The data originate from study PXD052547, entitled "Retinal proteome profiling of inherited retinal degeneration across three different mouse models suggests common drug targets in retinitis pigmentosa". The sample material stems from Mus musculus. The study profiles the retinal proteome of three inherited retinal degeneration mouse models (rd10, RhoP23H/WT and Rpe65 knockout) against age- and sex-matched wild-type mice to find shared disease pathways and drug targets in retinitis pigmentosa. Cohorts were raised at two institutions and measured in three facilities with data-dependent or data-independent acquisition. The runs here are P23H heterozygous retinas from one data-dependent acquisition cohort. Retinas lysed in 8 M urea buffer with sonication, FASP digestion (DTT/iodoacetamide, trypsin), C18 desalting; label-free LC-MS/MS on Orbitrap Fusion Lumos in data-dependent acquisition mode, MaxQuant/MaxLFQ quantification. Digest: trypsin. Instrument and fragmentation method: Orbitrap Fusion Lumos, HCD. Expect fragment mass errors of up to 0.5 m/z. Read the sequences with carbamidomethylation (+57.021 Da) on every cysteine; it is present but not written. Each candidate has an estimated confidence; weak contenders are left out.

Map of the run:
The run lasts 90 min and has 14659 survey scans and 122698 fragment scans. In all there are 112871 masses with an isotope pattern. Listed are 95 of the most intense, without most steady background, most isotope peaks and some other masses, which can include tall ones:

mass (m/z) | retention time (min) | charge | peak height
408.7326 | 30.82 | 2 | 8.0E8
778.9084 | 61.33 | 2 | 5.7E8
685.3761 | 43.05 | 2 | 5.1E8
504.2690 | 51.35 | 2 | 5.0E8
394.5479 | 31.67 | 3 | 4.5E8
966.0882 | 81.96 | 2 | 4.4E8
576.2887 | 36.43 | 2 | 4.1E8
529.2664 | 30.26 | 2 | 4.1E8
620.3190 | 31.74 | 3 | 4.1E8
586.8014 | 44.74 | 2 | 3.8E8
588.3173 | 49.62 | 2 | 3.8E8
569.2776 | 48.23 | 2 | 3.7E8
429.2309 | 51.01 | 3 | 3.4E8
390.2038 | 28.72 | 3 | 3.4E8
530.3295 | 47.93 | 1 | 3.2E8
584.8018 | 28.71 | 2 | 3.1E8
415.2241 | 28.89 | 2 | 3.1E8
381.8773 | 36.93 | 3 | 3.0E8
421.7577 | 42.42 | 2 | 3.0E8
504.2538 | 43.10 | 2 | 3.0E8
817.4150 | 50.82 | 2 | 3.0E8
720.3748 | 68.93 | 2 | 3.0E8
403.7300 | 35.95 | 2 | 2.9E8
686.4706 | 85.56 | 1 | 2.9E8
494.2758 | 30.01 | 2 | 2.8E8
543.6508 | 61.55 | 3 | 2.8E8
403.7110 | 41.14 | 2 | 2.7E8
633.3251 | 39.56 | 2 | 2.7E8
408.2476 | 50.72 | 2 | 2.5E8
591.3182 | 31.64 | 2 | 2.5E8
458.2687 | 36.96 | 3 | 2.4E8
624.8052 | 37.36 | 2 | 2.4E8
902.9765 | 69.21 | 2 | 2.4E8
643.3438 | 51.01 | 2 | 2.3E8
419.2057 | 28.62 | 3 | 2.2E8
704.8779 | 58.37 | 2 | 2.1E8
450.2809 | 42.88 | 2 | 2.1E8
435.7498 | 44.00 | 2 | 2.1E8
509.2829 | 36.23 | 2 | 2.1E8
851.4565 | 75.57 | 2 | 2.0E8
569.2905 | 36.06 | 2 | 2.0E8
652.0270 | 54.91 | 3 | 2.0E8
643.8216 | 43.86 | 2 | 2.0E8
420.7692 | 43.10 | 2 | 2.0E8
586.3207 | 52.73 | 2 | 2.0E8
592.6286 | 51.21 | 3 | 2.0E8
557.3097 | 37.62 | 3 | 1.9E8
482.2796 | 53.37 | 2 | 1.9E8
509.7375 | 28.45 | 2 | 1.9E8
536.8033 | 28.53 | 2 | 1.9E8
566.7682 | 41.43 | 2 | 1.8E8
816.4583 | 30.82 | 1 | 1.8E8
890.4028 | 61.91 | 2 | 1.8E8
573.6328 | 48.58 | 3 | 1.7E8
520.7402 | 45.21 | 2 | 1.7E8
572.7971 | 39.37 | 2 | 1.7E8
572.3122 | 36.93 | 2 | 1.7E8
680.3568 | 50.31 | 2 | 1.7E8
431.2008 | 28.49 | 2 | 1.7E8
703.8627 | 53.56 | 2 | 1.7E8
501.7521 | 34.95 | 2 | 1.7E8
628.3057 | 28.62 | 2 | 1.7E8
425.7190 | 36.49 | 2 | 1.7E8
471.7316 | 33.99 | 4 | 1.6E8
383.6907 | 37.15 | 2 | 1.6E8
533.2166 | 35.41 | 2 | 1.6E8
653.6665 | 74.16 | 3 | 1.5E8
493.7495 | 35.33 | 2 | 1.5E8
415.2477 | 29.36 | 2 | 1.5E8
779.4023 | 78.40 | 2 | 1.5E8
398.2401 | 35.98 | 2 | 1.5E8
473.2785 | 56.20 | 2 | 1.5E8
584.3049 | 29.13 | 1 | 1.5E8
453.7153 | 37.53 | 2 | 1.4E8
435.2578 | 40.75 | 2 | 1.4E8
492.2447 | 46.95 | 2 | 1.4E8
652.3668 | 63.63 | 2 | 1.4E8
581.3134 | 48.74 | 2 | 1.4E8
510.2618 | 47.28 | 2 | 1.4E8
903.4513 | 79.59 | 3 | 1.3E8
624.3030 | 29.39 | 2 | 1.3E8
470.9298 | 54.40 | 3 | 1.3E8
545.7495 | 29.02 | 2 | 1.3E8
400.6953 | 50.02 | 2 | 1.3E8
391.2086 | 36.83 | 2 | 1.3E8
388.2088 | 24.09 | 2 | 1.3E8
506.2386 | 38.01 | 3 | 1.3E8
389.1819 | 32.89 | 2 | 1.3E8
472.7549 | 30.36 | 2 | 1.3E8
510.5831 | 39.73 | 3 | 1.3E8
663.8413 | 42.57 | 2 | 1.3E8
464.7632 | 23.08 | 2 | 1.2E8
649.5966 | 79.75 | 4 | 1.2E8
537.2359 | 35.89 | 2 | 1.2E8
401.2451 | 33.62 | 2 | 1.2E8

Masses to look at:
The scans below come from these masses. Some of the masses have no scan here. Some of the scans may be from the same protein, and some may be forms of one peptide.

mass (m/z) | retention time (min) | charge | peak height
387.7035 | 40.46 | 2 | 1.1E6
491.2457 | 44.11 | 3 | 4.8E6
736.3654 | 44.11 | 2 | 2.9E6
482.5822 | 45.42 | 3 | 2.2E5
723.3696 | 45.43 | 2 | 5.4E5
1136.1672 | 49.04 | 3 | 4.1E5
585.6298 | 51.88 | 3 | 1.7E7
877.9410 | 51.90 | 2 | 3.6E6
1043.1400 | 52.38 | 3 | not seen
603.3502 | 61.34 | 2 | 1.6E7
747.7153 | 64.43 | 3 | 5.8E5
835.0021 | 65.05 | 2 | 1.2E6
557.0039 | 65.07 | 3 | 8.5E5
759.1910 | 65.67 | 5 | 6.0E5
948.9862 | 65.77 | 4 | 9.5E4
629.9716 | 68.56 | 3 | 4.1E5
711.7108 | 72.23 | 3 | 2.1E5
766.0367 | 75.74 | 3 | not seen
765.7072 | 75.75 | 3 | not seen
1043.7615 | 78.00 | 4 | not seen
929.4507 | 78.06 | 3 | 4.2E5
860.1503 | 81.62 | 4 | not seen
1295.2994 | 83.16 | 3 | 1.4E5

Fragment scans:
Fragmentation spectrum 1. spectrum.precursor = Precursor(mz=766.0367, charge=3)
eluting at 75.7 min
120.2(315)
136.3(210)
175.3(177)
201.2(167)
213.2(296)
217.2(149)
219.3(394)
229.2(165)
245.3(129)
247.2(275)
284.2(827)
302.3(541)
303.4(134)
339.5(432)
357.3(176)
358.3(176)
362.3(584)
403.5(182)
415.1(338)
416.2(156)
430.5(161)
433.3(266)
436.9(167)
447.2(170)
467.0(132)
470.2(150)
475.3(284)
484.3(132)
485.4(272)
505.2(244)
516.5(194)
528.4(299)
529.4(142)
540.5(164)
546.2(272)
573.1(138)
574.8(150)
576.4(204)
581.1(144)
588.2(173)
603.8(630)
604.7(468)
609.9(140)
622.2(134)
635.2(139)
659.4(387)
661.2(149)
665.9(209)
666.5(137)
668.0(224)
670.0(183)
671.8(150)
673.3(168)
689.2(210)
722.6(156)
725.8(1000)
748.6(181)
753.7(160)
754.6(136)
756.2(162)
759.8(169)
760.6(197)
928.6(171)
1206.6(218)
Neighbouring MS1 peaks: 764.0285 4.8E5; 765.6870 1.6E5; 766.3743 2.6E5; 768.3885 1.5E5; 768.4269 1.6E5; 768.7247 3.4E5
Labelled peaks: y_1 +R = 175.3 | y_4 +NWI = 588.2 | y_10 = 1206.6 | y_10^2+ = 603.8 | y_11^2+ +Q = 668.0 | y_12^2+ +D = 725.8 | y_12^3+ = 484.3 | y_17^3+ = 689.2 | b_3 +ETA = 302.3 | b_4 +M = 433.3 | b_2-H2O = 213.2 | b_3-H2O = 284.2 | b_5 or y_13^3+ = 546.2
Top candidate: ETAMINWDQPAEAIHNWIR selected as M+1
Conf.: 0.55
Also possible: ETAMIN(deam)WDQPAEAIHNWIR (prob. 0.25); ETAMINWDQ(deam)PAEAIHNWIR (prob. 0.10)
From: Cytosolic 10-formyltetrahydrofolate dehydrogenase (Aldh1l1, Q8R0Y6)

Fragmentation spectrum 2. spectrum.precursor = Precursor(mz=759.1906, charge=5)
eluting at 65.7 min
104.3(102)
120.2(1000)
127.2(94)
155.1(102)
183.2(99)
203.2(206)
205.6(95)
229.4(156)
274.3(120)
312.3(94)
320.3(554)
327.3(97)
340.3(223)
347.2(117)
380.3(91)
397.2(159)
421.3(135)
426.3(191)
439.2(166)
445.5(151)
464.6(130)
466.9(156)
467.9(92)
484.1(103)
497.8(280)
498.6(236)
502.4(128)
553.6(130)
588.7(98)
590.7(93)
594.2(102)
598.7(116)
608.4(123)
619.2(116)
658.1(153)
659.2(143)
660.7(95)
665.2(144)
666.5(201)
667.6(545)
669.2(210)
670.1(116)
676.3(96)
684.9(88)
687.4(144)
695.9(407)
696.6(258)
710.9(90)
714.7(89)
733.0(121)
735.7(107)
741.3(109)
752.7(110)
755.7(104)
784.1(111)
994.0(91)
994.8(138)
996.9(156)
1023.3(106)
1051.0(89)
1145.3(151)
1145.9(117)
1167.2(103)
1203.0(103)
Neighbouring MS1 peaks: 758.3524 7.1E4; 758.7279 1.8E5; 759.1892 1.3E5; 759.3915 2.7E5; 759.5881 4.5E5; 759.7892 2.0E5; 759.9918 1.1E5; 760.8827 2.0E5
Labelled peaks: y_3 +LSK = 347.2 | y_4 +H = 484.1 | y_6 +AN = 669.2 | y_9^2+ +PID = 497.8 | y_13^2+ = 667.6 | y_14^2+ +G = 695.9 | b_3 +GDF = 320.3 | b_20^2+ = 1051.0 | b_22^2+ +MG = 1145.3 | b_2-H2O = 155.1 | imm(F) = 120.2 | y_6 isotope = 670.1
Top candidate: GDFFPPERPQQLPHGLGGIGMGLGPGGQPIDANHLSK
Conf.: 0.90
Also possible: none
From: Heterogeneous nuclear ribonucleoprotein M (Hnrnpm, Q9D0E1)

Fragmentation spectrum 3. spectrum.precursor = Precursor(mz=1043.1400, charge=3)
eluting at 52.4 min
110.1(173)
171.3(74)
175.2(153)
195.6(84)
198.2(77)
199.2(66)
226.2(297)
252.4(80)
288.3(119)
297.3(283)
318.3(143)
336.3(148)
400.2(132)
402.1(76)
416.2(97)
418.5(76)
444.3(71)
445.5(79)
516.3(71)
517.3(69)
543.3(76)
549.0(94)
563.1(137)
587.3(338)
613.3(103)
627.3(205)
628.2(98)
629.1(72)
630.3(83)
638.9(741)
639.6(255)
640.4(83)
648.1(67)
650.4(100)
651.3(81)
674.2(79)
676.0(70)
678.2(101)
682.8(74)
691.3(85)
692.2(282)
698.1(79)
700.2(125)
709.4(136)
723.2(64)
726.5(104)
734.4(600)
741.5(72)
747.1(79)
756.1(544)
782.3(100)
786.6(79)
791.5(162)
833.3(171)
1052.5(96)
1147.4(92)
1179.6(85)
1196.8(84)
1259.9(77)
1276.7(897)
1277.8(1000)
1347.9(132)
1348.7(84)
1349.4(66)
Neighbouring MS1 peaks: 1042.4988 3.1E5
Labelled peaks: y_1 +R = 175.2 | y_2 +L = 288.3 | y_3 +N = 402.1 | y_5 +GQ = 587.3 | y_6 +F = 734.4 | y_7 +V = 833.3 | y_10 +QAF = 1179.6 | y_11 +P = 1276.7 | y_11^2+ = 638.9 | y_12 +A = 1347.9 | b_3 +TPH = 336.3 | b_13^2+ = 726.5 | b_21^2+ = 1147.4 | b_3-H2O = 318.3 | b_7-H2O = 692.2 | a_2 = 171.3 | imm(H) = 110.1 | y_12 isotope = 1348.7
Top candidate: TPHGTSEEGHCEEEQAAPQAFVFGQNLR selected as M+1
Conf.: 0.90
Also possible: none
From: Ran-binding protein 3 (Ranbp3, Q9CT10)

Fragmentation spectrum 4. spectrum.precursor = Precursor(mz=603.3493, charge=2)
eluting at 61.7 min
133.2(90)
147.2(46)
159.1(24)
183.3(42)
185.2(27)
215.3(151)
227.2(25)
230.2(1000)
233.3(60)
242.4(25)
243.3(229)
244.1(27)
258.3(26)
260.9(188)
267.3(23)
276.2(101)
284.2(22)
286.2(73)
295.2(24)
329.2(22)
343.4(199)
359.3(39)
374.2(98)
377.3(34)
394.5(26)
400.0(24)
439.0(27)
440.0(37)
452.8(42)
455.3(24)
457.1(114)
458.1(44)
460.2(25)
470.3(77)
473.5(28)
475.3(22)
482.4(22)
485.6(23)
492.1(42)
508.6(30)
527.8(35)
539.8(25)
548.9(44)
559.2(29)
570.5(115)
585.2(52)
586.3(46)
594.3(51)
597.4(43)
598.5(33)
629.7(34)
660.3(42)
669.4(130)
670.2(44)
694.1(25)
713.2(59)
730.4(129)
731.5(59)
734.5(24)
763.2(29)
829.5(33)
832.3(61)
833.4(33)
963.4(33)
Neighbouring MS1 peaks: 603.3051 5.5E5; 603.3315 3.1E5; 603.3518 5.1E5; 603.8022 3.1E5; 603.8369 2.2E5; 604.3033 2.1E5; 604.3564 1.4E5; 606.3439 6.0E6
Labelled peaks: y_1 +K = 147.2 | y_2 +N = 260.9 | y_3 +L = 374.2 | b_3 +IQS = 329.2 | b_8 = 832.3 | y_2-H2O = 243.3 | b_8 isotope = 833.4
Top candidate: IQSGSFLVLNK
Conf.: 0.80
Also possible: ELSKFQNVLK (prob. 0.05)
From: Chondroitin sulfate proteoglycan 4B (Cspg4b, F6RXI4), if the peptide is right

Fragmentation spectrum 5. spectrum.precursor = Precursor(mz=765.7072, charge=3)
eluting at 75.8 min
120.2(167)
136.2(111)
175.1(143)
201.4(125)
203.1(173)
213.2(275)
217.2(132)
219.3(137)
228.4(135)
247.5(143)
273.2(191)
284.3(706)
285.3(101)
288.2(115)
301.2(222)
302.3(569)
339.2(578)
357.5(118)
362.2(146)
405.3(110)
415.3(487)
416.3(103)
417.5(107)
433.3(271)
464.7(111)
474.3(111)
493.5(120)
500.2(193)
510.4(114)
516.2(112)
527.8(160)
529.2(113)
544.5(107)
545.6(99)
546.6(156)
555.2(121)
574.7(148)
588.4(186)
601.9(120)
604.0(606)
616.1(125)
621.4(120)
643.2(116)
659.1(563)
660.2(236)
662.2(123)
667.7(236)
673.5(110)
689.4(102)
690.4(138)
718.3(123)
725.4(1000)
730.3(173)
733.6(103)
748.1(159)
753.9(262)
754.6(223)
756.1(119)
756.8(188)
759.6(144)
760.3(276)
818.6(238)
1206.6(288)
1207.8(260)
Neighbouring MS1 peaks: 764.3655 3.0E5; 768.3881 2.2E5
Labelled peaks: y_1 +R = 175.1 | y_2 +I = 288.2 | y_3 +W = 474.3 | y_4 +N = 588.4 | y_5 +H = 725.4 | y_9^2+ = 555.2 | y_10 +P = 1206.6 | y_10^2+ = 604.0 | y_13^2+ +WDQ = 818.6 | b_3 +ETA = 302.3 | b_4 +M = 433.3 | y_11-H2O^2+ = 659.1 | b_2-H2O = 213.2 | b_3-H2O = 284.3 | b_4-H2O = 415.3 | a_2 = 203.1 | a_4 = 405.3 | b_4-H2O isotope = 416.3
Top candidate: ETAMINWDQPAEAIHNWIR
Conf.: 0.99
Also possible: none
From: Cytosolic 10-formyltetrahydrofolate dehydrogenase (Aldh1l1, Q8R0Y6)

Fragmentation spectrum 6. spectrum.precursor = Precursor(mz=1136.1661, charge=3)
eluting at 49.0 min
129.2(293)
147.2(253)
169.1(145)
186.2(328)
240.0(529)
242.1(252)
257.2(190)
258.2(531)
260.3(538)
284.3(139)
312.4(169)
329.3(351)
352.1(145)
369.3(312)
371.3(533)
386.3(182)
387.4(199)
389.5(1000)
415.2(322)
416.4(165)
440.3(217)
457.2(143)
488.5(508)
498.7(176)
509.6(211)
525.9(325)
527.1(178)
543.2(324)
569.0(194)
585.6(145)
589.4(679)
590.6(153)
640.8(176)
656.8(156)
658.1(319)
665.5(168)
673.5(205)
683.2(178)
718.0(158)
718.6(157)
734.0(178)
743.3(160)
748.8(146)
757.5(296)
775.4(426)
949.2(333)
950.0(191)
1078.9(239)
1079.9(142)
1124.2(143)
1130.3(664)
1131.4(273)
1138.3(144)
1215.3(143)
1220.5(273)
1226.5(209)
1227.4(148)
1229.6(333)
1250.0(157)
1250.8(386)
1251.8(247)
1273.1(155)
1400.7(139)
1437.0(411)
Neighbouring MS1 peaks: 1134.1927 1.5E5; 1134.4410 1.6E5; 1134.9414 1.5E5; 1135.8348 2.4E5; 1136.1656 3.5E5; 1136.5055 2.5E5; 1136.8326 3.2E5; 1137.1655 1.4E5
Labelled peaks: y_1 +K = 147.2 | y_2 +L = 260.3 | y_3 +E = 389.5 | y_4 +V = 488.5 | y_5 +T = 589.4 | y_6 +E = 718.6 | y_7 +G = 775.4 | y_12 = 1250.8 | y_14 +GE = 1437.0 | b_2 +GQ = 186.2 | b_4 +DN = 415.2 | b_5 +Q = 543.2 | b_11 = 1226.5 | b_13 +SS = 1400.7 | b_17^2+ = 950.0 | b_20^2+ +AGE = 1078.9 | y_1-H2O = 129.2 | b_2-NH3 = 169.1 | b_3-NH3 = 284.3 | b_14^2+ or y_7-H2O = 757.5 | precursor-H2O^3+ = 1130.3 | y_5 isotope = 590.6 | b_11 isotope = 1227.4 | y_12 isotope = 1251.8
Top candidate: GQDNQDSSHQESSLQQEAGEDSVSSGETVELK selected as M+1
Conf.: 0.75
Also possible: GQDNQDSSHQESSLQQ(deam)EAGEDSVSSGETVELK (prob. 0.05); GQDNQDSSHQESSLQ(deam)QEAGEDSVSSGETVELK (prob. 0.05)
From: Oxidation resistance protein 1 (Oxr1, Q4KMM3)

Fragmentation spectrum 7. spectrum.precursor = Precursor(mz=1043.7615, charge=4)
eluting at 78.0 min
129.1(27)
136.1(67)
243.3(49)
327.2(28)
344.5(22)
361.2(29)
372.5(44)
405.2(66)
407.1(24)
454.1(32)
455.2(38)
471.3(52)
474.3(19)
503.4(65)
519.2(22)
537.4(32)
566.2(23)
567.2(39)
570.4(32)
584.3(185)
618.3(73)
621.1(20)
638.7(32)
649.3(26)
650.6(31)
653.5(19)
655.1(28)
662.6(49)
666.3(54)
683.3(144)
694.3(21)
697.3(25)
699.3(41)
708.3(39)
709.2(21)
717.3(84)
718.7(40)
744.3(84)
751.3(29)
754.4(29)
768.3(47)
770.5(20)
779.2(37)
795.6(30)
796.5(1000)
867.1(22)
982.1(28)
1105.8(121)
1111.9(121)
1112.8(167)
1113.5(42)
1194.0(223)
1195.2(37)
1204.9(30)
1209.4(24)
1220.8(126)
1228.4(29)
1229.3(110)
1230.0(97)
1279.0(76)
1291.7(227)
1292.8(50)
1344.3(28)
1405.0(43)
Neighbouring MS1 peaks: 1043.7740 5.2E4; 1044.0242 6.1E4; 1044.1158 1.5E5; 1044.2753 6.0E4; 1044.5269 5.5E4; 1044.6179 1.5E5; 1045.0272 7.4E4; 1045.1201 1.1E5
Labelled peaks: y_4 = 503.4 | y_5 +D = 618.3 | y_6 +V = 717.3 | y_20^2+ = 1111.9 | y_21^2+ +Y = 1194.0 | y_21^3+ = 796.5 | y_22^2+ +A = 1229.3 | b_3 +KLY = 405.2 | b_12^2+ = 744.3 | y_6-H2O = 699.3 | imm(Y) = 136.1
Top candidate: KLYPSESYLQN(deam)YEVAYPDCSPVHLISEASLVDLNTR
Conf.: 0.45
Also possible: KLYPSESYLQ(deam)NYEVAYPDCSPVHLISEASLVDLNTR (prob. 0.15); KLYPSESYLQNYEVAYPDCSPVHLISEASLVDLNTR selected as M+1 (prob. 0.15)
From: Mitochondrial amidoxime reducing component 2 (Mtarc2, Q922Q1), if the peptide is right

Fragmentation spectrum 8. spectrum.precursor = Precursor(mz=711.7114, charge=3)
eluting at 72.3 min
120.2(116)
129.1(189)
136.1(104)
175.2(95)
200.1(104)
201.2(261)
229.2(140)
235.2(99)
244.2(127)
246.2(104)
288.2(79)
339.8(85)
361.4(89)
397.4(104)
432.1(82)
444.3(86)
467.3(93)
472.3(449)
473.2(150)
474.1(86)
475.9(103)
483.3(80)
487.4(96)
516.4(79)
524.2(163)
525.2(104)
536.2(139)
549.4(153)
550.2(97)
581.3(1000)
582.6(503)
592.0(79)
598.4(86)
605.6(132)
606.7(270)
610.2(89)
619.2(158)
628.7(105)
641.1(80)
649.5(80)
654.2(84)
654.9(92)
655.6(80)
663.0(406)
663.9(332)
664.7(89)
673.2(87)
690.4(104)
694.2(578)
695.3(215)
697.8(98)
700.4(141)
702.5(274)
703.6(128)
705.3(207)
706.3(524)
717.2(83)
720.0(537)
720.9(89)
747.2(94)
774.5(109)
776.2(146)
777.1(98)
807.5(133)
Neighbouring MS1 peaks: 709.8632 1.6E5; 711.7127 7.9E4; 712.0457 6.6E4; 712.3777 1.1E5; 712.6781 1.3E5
Labelled peaks: y_1 +R = 175.2 | y_4 +YVS = 524.2 | y_5 +G = 581.3 | y_6 +I = 694.2 | y_7 +L = 807.5 | b_2 +DL = 229.2 | b_4 +KD = 472.3 | b_6 +PH = 706.3 | b_7^2+ +S = 397.4 | b_13^2+ = 720.0 | imm(F) = 120.2 | imm(Y) = 136.1 | b_4 isotope = 473.2 | y_6 isotope = 695.3
Top candidate: DLKDPHSSAFLNLIGYVSR selected as M+1
Conf.: 0.90
Also possible: none
From: Biliverdin reductase A (Blvra, Q9CY64)

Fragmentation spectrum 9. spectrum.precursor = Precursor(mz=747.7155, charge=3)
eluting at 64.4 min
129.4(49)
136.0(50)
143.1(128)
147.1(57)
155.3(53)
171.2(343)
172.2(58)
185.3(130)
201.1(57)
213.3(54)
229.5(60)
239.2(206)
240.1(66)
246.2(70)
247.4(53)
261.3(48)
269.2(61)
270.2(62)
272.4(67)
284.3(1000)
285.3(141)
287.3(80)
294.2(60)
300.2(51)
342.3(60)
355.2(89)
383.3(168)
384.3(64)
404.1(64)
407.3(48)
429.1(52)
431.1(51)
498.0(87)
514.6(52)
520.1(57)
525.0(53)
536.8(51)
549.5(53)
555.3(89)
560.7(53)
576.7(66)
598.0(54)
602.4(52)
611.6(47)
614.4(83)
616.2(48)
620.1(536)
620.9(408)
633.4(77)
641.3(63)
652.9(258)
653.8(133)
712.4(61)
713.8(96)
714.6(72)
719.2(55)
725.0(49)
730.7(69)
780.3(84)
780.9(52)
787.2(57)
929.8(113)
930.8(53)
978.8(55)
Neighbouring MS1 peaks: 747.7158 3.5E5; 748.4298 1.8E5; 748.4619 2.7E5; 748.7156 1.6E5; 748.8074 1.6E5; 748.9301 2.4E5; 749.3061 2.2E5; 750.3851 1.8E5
Labelled peaks: y_1 +K = 147.1 | y_5 = 555.3 | y_11^2+ = 633.4 | y_12^2+ +C = 713.8 | b_2^2+ +RQ = 143.1 | b_10^2+ = 602.4 | b_13^2+ +QNL = 780.3
Top candidate: RQNTTSQCRAQNLQDPVPK
Conf.: 0.45
Also possible: none
From: Centromere-associated protein E (Cenpe, Q6RT24), if the peptide is right

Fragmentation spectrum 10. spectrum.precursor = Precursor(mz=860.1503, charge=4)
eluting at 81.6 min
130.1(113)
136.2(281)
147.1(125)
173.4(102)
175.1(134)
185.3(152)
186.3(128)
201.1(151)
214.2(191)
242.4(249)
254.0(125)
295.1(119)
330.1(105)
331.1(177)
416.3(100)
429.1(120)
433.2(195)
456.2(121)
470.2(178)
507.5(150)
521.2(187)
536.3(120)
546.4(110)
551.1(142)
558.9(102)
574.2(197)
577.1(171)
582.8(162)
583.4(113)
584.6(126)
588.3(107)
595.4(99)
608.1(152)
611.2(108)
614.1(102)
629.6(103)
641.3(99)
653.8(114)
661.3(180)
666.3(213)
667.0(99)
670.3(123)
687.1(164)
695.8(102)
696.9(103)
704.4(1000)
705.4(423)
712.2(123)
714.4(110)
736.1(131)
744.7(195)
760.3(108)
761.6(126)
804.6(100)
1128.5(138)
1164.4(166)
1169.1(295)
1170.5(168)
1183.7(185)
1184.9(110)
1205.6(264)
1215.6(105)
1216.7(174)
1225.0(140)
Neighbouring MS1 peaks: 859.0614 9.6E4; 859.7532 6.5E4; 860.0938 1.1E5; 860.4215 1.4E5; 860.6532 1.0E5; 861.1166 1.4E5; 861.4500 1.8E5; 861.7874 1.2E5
Labelled peaks: y_1 +K = 147.1 | y_6 = 704.4 | y_10 = 1215.6 | y_18^2+ = 1128.5 | b_2 +SP = 185.3 | b_5 +SVV = 470.2 | b_6 +I = 583.4 | b_7 +S = 670.3 | b_12 = 1183.7 | imm(Y) = 136.2 | y_6 isotope = 705.4 | b_12 isotope = 1184.9
Top candidate: SPSVVISDDEPGYDLDLFCIPNHYAEDLEK
Conf.: 0.90
Also possible: none
From: Hypoxanthine-guanine phosphoribosyltransferase (Hprt1, P00493)

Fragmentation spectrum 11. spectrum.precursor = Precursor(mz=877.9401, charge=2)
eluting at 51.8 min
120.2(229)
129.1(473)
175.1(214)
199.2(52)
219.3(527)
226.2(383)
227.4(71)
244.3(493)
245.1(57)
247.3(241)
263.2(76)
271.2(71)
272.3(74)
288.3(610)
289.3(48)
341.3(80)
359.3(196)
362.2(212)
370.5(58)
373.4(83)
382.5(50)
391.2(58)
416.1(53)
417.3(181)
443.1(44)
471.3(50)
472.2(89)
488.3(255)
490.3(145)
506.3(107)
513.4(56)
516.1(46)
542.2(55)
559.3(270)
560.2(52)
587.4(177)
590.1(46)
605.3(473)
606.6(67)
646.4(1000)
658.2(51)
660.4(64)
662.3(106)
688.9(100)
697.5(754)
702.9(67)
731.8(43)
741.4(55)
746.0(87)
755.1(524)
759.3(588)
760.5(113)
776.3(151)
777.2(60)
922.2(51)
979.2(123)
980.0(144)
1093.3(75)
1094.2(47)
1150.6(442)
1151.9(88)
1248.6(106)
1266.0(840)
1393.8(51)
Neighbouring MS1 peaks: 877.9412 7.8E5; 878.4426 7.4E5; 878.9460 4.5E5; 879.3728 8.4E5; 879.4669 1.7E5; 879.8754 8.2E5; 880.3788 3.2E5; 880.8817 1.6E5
Labelled peaks: y_1 +R = 175.1 | y_2 +L = 288.3 | y_3 +E = 417.3 | y_4 +A = 488.3 | y_5 +A = 559.3 | y_6 +S = 646.4 | y_7 +I = 759.3 | y_11 = 1150.6 | y_12 +D = 1266.0 | y_13 +K = 1393.8 | y_13^2+ = 697.5 | y_14^2+ +D = 755.1 | b_2 +VF = 247.3 | b_3 +D = 362.2 | b_4 +K = 490.3 | b_5 +D = 605.3 | b_6 +G = 662.3 | b_7 +N = 776.3 | y_2-NH3 = 271.2 | y_4-NH3 = 471.3 | y_5-NH3 = 542.2 | y_7-H2O = 741.4 | y_12-NH3 = 1248.6 | y_14-H2O^2+ = 746.0 | b_4-H2O = 472.2 | b_5-H2O = 587.4 | a_2 = 219.3 | imm(F) = 120.2 | y_5 isotope = 560.2 | y_7 isotope = 760.5 | b_7 isotope = 777.2
Top candidate: VFDKDGNGYISAAELR
Conf.: 0.99
Also possible: none
From: Calmodulin-1 (Calm1, P0DP26)

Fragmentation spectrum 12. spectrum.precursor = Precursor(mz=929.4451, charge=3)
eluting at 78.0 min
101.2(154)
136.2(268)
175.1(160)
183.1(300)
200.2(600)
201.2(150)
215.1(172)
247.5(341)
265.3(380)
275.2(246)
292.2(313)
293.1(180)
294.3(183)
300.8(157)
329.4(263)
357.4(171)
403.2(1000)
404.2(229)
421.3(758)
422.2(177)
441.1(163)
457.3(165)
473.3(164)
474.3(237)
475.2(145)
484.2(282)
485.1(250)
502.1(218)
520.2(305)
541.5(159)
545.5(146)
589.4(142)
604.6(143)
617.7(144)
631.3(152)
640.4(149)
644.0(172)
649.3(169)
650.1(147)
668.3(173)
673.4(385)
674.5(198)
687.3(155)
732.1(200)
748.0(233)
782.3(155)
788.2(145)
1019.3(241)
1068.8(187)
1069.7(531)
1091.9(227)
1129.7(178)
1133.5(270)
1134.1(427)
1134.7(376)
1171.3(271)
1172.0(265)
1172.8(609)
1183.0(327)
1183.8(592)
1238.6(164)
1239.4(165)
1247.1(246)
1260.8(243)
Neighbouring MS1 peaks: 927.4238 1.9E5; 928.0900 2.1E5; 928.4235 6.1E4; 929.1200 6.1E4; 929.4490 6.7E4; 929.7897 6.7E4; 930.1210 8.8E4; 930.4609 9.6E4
Labelled peaks: y_1 +R = 175.1 | y_4 +EQL = 545.5 | y_5 +K = 673.4 | y_6 +D = 788.2 | y_11^2+ = 668.3 | y_17^2+ = 1019.3 | y_18^2+ +T = 1069.7 | y_19^2+ +E = 1134.1 | y_20^2+ +V = 1183.8 | b_3 +EYQ = 421.3 | b_4 +V = 520.2 | b_5 +E = 649.3 | b_2-H2O = 275.2 | b_3-H2O = 403.2 | b_5-H2O = 631.3 | a_2 = 265.3 | imm(Y) = 136.2 | b_3-H2O isotope = 404.2 | b_3 isotope = 422.2 | y_5 isotope = 674.5
Top candidate: EYQVETIVDTLCTN(deam)MLSDKEQLR
Conf.: 0.80
Also possible: none
From: Cullin-associated NEDD8-dissociated protein 1 (Cand1, Q6ZQ38), if the peptide is right

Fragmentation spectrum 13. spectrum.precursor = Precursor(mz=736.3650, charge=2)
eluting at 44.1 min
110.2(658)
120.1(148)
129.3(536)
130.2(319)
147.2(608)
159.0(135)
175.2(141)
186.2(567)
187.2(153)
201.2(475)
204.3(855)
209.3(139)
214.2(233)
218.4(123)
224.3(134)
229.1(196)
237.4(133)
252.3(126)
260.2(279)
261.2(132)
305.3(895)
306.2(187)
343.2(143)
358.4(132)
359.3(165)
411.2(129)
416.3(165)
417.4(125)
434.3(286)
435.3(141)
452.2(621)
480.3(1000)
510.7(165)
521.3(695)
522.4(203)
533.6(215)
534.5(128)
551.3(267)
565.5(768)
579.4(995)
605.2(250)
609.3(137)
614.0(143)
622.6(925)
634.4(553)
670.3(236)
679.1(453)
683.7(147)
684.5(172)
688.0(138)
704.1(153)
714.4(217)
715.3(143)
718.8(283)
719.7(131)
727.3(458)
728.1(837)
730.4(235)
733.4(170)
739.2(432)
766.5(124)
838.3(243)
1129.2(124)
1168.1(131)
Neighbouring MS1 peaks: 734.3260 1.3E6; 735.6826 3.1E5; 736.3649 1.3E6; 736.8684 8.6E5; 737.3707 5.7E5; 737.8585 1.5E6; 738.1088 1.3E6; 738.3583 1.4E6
Labelled peaks: y_1 +K = 147.2 | y_2 +G = 204.3 | y_3 +T = 305.3 | y_4 +E = 434.3 | y_5 +S = 521.3 | y_6 +I = 634.4 | y_7 +V = 733.4 | y_10^2+ +HVC = 565.5 | y_11^2+ +N = 622.6 | y_12^2+ +L = 679.1 | b_2 +DL = 229.1 | b_3 +N = 343.2 | b_4 +H = 480.3 | b_5 +V = 579.4 | y_2-H2O = 186.2 | a_2 = 201.2 | a_4 = 452.2 | a_5 = 551.3 | precursor-H2O^2+ = 727.3 | imm(H) = 110.2 | y_5 isotope = 522.4
Top candidate: DLNHVCVISETGK
Conf.: 0.99
Also possible: none
From: Hypoxanthine-guanine phosphoribosyltransferase (Hprt1, P00493)

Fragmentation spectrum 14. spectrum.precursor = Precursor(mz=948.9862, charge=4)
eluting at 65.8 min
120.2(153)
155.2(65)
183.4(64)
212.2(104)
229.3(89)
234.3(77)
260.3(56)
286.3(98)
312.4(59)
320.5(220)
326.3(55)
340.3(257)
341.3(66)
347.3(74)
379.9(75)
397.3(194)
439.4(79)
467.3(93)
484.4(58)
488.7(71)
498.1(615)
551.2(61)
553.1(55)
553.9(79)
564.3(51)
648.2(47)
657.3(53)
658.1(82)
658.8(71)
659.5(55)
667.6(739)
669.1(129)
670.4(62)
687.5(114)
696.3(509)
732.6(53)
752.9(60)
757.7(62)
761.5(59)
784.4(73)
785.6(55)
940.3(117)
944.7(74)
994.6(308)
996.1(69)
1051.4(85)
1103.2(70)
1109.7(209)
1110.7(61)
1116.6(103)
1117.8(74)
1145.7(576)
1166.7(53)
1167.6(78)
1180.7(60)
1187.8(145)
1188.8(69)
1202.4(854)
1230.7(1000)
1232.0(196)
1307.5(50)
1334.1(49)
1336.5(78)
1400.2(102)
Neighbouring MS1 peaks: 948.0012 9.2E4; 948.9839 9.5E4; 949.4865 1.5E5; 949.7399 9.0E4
Labelled peaks: y_2 +SK = 234.3 | y_3 +L = 347.3 | y_4 +H = 484.4 | y_6 +AN = 669.1 | y_7 +D = 784.4 | y_9 +PI = 994.6 | y_9^2+ = 498.1 | y_13^2+ = 667.6 | y_14^2+ +G = 696.3 | y_33^3+ = 1109.7 | b_4 = 467.3 | b_5 +P = 564.3 | b_20^2+ = 1051.4 | b_21^2+ +M = 1116.6 | b_26^2+ = 1307.5 | b_28^2+ +GQ = 1400.2 | b_2-H2O = 155.2 | imm(F) = 120.2
Top candidate: GDFFPPERPQQLPHGLGGIGMGLGPGGQPIDANHLSK selected as M+1
Conf.: 0.45
Also possible: GDFFPPERPQQ(deam)LPHGLGGIGMGLGPGGQPIDANHLSK (prob. 0.15); GDFFPPERPQ(deam)QLPHGLGGIGMGLGPGGQPIDANHLSK (prob. 0.15); GDFFPPERPQQLPHGLGGIGMGLGPGGQ(deam)PIDANHLSK (prob. 0.10)
From: Heterogeneous nuclear ribonucleoprotein M (Hnrnpm, Q9D0E1)

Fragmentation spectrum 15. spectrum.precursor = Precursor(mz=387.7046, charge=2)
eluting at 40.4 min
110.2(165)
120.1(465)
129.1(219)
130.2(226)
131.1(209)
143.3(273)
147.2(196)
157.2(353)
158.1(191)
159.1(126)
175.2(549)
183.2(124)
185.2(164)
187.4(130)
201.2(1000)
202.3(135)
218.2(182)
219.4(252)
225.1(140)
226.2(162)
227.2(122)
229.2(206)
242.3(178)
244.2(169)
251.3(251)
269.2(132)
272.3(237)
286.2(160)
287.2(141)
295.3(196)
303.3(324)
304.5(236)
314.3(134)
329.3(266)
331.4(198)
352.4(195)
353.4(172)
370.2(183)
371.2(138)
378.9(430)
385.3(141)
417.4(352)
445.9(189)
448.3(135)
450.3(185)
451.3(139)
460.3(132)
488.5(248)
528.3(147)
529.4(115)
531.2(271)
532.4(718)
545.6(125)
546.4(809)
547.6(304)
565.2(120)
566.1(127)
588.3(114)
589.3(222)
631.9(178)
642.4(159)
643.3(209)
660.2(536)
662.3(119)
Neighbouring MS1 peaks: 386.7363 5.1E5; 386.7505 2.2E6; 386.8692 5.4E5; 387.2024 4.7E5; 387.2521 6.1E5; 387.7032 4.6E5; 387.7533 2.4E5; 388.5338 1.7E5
Labelled peaks: y_1 +K = 147.2 | y_2 +P = 244.2 | b_5 = 531.2 | y_1-H2O = 129.1 | b_2-NH3 = 185.2 | a_3 = 303.3 | precursor-H2O^2+ = 378.9
Top candidate: SNELSPK
Conf.: 0.50
Also possible: none

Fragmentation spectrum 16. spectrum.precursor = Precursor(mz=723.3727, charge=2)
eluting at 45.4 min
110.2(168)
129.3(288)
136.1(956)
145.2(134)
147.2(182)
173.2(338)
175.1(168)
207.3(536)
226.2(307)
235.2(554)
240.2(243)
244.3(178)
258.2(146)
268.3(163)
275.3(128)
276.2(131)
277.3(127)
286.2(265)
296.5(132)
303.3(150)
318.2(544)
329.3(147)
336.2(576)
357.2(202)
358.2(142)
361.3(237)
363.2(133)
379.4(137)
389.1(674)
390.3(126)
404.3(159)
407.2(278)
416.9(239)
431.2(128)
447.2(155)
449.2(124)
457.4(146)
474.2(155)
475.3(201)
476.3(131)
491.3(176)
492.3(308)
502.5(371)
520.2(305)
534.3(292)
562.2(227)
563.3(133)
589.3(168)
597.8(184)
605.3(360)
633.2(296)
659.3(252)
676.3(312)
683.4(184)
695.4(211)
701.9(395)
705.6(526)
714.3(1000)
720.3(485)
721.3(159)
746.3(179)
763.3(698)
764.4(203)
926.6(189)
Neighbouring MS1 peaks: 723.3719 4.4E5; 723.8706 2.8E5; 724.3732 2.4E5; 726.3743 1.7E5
Labelled peaks: y_1 +K = 147.2 | y_2 +E = 276.2 | y_3 +K(carb) = 447.2 | y_4 +S = 534.3 | y_5 +A = 605.3 | y_6 +A = 676.3 | y_7 +S = 763.3 | y_8 +Y = 926.6 | b_2 +YA = 235.2 | b_3 +T = 336.2 | b_4 +A = 407.2 | b_5 +L = 520.2 | b_6 +Y = 683.4 | y_6-NH3 = 659.3 | b_3-H2O = 318.2 | a_5 = 492.3 | precursor-H2O^2+ = 714.3 | y_7 isotope = 764.4
Top candidate: YATALYSAASK(carb)EK
Conf.: 0.90
Also possible: none
From: ATP synthase peripheral stalk subunit OSCP, mitochondrial (Atp5po, Q9DB20)

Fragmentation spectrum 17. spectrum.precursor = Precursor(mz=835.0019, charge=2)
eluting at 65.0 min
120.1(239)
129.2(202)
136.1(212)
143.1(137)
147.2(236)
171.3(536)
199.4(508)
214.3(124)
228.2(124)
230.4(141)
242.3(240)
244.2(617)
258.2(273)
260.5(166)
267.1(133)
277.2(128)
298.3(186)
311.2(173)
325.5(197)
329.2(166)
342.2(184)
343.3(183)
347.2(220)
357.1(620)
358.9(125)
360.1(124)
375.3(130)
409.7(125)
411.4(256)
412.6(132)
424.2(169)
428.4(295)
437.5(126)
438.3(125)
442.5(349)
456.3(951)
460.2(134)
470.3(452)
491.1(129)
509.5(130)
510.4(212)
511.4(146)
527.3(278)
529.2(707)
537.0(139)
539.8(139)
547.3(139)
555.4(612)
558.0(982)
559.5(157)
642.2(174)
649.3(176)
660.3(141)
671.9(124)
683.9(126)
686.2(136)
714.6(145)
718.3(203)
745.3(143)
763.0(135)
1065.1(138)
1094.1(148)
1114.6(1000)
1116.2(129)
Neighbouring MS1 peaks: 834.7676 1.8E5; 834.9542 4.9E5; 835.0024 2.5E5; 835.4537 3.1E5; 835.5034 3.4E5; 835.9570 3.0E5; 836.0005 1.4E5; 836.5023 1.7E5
Labelled peaks: y_1 +K = 147.2 | y_2 +P = 244.2 | y_6 = 642.2 | b_2 +QT = 230.4 | b_3 +V = 329.2 | y_1-H2O = 129.2 | b_3-H2O = 311.2 | b_4-H2O or y_4-H2O = 424.2 | y_5 or b_5 = 529.2
Top candidate: QTVLSSAVQLLSVVPK
Conf.: 0.95
Also possible: none
From: Zinc finger protein 438 (Zfp438, Q8BFX2)

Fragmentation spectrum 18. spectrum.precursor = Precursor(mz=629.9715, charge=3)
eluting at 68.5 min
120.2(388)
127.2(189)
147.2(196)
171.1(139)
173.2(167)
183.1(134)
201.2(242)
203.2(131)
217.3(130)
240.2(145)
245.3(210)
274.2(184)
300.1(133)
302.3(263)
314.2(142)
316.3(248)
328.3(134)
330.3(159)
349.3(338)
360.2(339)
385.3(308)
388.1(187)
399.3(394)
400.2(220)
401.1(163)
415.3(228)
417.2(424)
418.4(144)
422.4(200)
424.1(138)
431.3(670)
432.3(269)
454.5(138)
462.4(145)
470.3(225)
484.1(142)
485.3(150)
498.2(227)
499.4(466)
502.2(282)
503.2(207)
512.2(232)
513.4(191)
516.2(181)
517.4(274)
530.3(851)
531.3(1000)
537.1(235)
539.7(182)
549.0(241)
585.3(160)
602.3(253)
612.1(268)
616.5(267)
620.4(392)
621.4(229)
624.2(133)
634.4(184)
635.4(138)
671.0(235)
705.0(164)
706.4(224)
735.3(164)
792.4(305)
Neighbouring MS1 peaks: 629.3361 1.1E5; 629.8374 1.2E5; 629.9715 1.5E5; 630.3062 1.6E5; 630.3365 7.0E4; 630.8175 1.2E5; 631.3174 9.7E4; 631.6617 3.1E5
Labelled peaks: y_1 +K = 147.2 | y_3 +TT = 349.3 | y_4 +I = 462.4 | y_6 +GT = 620.4 | y_7 +D = 735.3 | y_8 +G = 792.4 | y_9^2+ +D = 454.5 | y_10^3+ +K(carb) = 360.2 | y_12^2+ +FD = 671.0 | b_2 +EA = 201.2 | b_9^2+ = 549.0 | b_2-H2O = 183.1 | b_4-H2O = 417.2 | b_5-H2O = 530.3 | a_2 = 173.2 | y_10^2+ or b_9-H2O^2+ = 539.7 | precursor-H2O^3+ = 624.2 | imm(F) = 120.2 | b_4-H2O isotope = 418.4
Top candidate: EAFSLFDK(carb)DGDGTITTK
Conf.: 0.90
Also possible: none
From: Calmodulin-1 (Calm1, P0DP26)

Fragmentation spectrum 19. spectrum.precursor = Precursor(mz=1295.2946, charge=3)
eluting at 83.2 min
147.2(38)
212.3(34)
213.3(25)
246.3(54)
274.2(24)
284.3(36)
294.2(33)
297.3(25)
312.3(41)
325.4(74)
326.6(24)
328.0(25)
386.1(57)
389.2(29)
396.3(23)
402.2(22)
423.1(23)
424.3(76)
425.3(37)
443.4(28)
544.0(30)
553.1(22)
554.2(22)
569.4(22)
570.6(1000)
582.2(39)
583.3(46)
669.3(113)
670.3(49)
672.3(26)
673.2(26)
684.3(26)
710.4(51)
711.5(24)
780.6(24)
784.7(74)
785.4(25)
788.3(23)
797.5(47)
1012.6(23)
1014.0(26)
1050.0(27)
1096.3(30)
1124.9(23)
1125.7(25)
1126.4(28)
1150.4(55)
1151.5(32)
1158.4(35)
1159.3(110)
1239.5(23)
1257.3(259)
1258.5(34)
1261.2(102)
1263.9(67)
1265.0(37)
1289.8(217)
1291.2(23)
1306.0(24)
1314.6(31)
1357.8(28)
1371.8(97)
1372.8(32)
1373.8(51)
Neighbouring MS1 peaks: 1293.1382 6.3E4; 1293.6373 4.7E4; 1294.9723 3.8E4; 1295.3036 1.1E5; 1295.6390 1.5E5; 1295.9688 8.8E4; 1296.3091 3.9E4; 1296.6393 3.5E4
Labelled peaks: y_1 +K = 147.2 | y_2 +V = 246.3 | y_5 +PNI = 570.6 | y_6 +V = 669.3 | y_9 +QSQ = 1012.6 | y_10 +L = 1125.7 | y_12 +TM = 1357.8 | y_19^2+ = 1050.0 | y_23^2+ = 1257.3 | b_3 +QTR = 386.1 | b_6 +PVQ = 710.4 | b_11 = 1371.8 | b_20^2+ = 1159.3 | precursor-H2O^3+ = 1289.8 | y_6 isotope = 670.3 | b_6 isotope = 711.5 | b_11 isotope = 1372.8
Top candidate: QTRPVQSWLCDPDAMEQ(deam)GDTPLTMLQSQVPNIVK
Conf.: 0.60
Also possible: QTRPVQSWLCDPDAMEQGDTPLTMLQSQVPNIVK selected as M+1 (prob. 0.15); QTRPVQ(deam)SWLCDPDAMEQGDTPLTMLQSQVPNIVK (prob. 0.05)
From: Cullin-associated NEDD8-dissociated protein 1 (Cand1, Q6ZQ38), if the peptide is right

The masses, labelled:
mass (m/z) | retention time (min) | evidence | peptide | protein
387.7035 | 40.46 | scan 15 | SNELSPK (only a guess) | -
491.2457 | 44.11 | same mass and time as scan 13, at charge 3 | DLNHVCVISETGK | Hprt1
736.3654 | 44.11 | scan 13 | DLNHVCVISETGK | Hprt1
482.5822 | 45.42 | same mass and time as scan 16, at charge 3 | YATALYSAASK(carb)EK | Atp5po
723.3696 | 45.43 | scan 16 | YATALYSAASK(carb)EK | Atp5po
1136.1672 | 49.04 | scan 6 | GQDNQDSSHQESSLQQEAGEDSVSSGETVELK selected as M+1 (modification uncertain) | Oxr1
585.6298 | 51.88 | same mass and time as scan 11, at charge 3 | VFDKDGNGYISAAELR | Calm1
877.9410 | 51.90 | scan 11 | VFDKDGNGYISAAELR | Calm1
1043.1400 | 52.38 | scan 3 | TPHGTSEEGHCEEEQAAPQAFVFGQNLR selected as M+1 | Ranbp3
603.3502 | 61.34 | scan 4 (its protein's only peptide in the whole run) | IQSGSFLVLNK (uncertain) | Cspg4b, if the peptide is right (rests on one peptide)
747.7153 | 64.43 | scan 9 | RQNTTSQCRAQNLQDPVPK (only a guess) | Cenpe, if the peptide is right
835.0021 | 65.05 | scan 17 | QTVLSSAVQLLSVVPK | Zfp438
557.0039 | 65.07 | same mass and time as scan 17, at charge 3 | QTVLSSAVQLLSVVPK | Zfp438
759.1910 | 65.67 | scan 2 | GDFFPPERPQQLPHGLGGIGMGLGPGGQPIDANHLSK | Hnrnpm
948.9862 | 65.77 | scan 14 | GDFFPPERPQQLPHGLGGIGMGLGPGGQPIDANHLSK selected as M+1 (modification uncertain) | Hnrnpm
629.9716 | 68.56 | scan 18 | EAFSLFDK(carb)DGDGTITTK | Calm1
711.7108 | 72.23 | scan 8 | DLKDPHSSAFLNLIGYVSR selected as M+1 | Blvra
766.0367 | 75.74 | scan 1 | ETAMINWDQPAEAIHNWIR selected as M+1 (modification uncertain) | Aldh1l1
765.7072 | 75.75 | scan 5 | ETAMINWDQPAEAIHNWIR | Aldh1l1
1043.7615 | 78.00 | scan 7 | KLYPSESYLQN(deam)YEVAYPDCSPVHLISEASLVDLNTR (only a guess) | Mtarc2, if the peptide is right
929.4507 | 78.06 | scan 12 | EYQVETIVDTLCTN(deam)MLSDKEQLR (uncertain) | Cand1, if the peptide is right
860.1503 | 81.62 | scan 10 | SPSVVISDDEPGYDLDLFCIPNHYAEDLEK | Hprt1
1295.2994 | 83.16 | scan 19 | QTRPVQSWLCDPDAMEQ(deam)GDTPLTMLQSQVPNIVK (uncertain) | Cand1, if the peptide is right

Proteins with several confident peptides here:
- Scans 10 and 13: 2 peptides of Hypoxanthine-guanine phosphoribosyltransferase (Hprt1, P00493). These scans cover residues 5-34 and 201-213 of its 218 residues.
- Scans 11 and 18: 2 peptides of Calmodulin-1 (Calm1, P0DP26). These scans cover residues 15-31 and 92-107 of its 149 residues.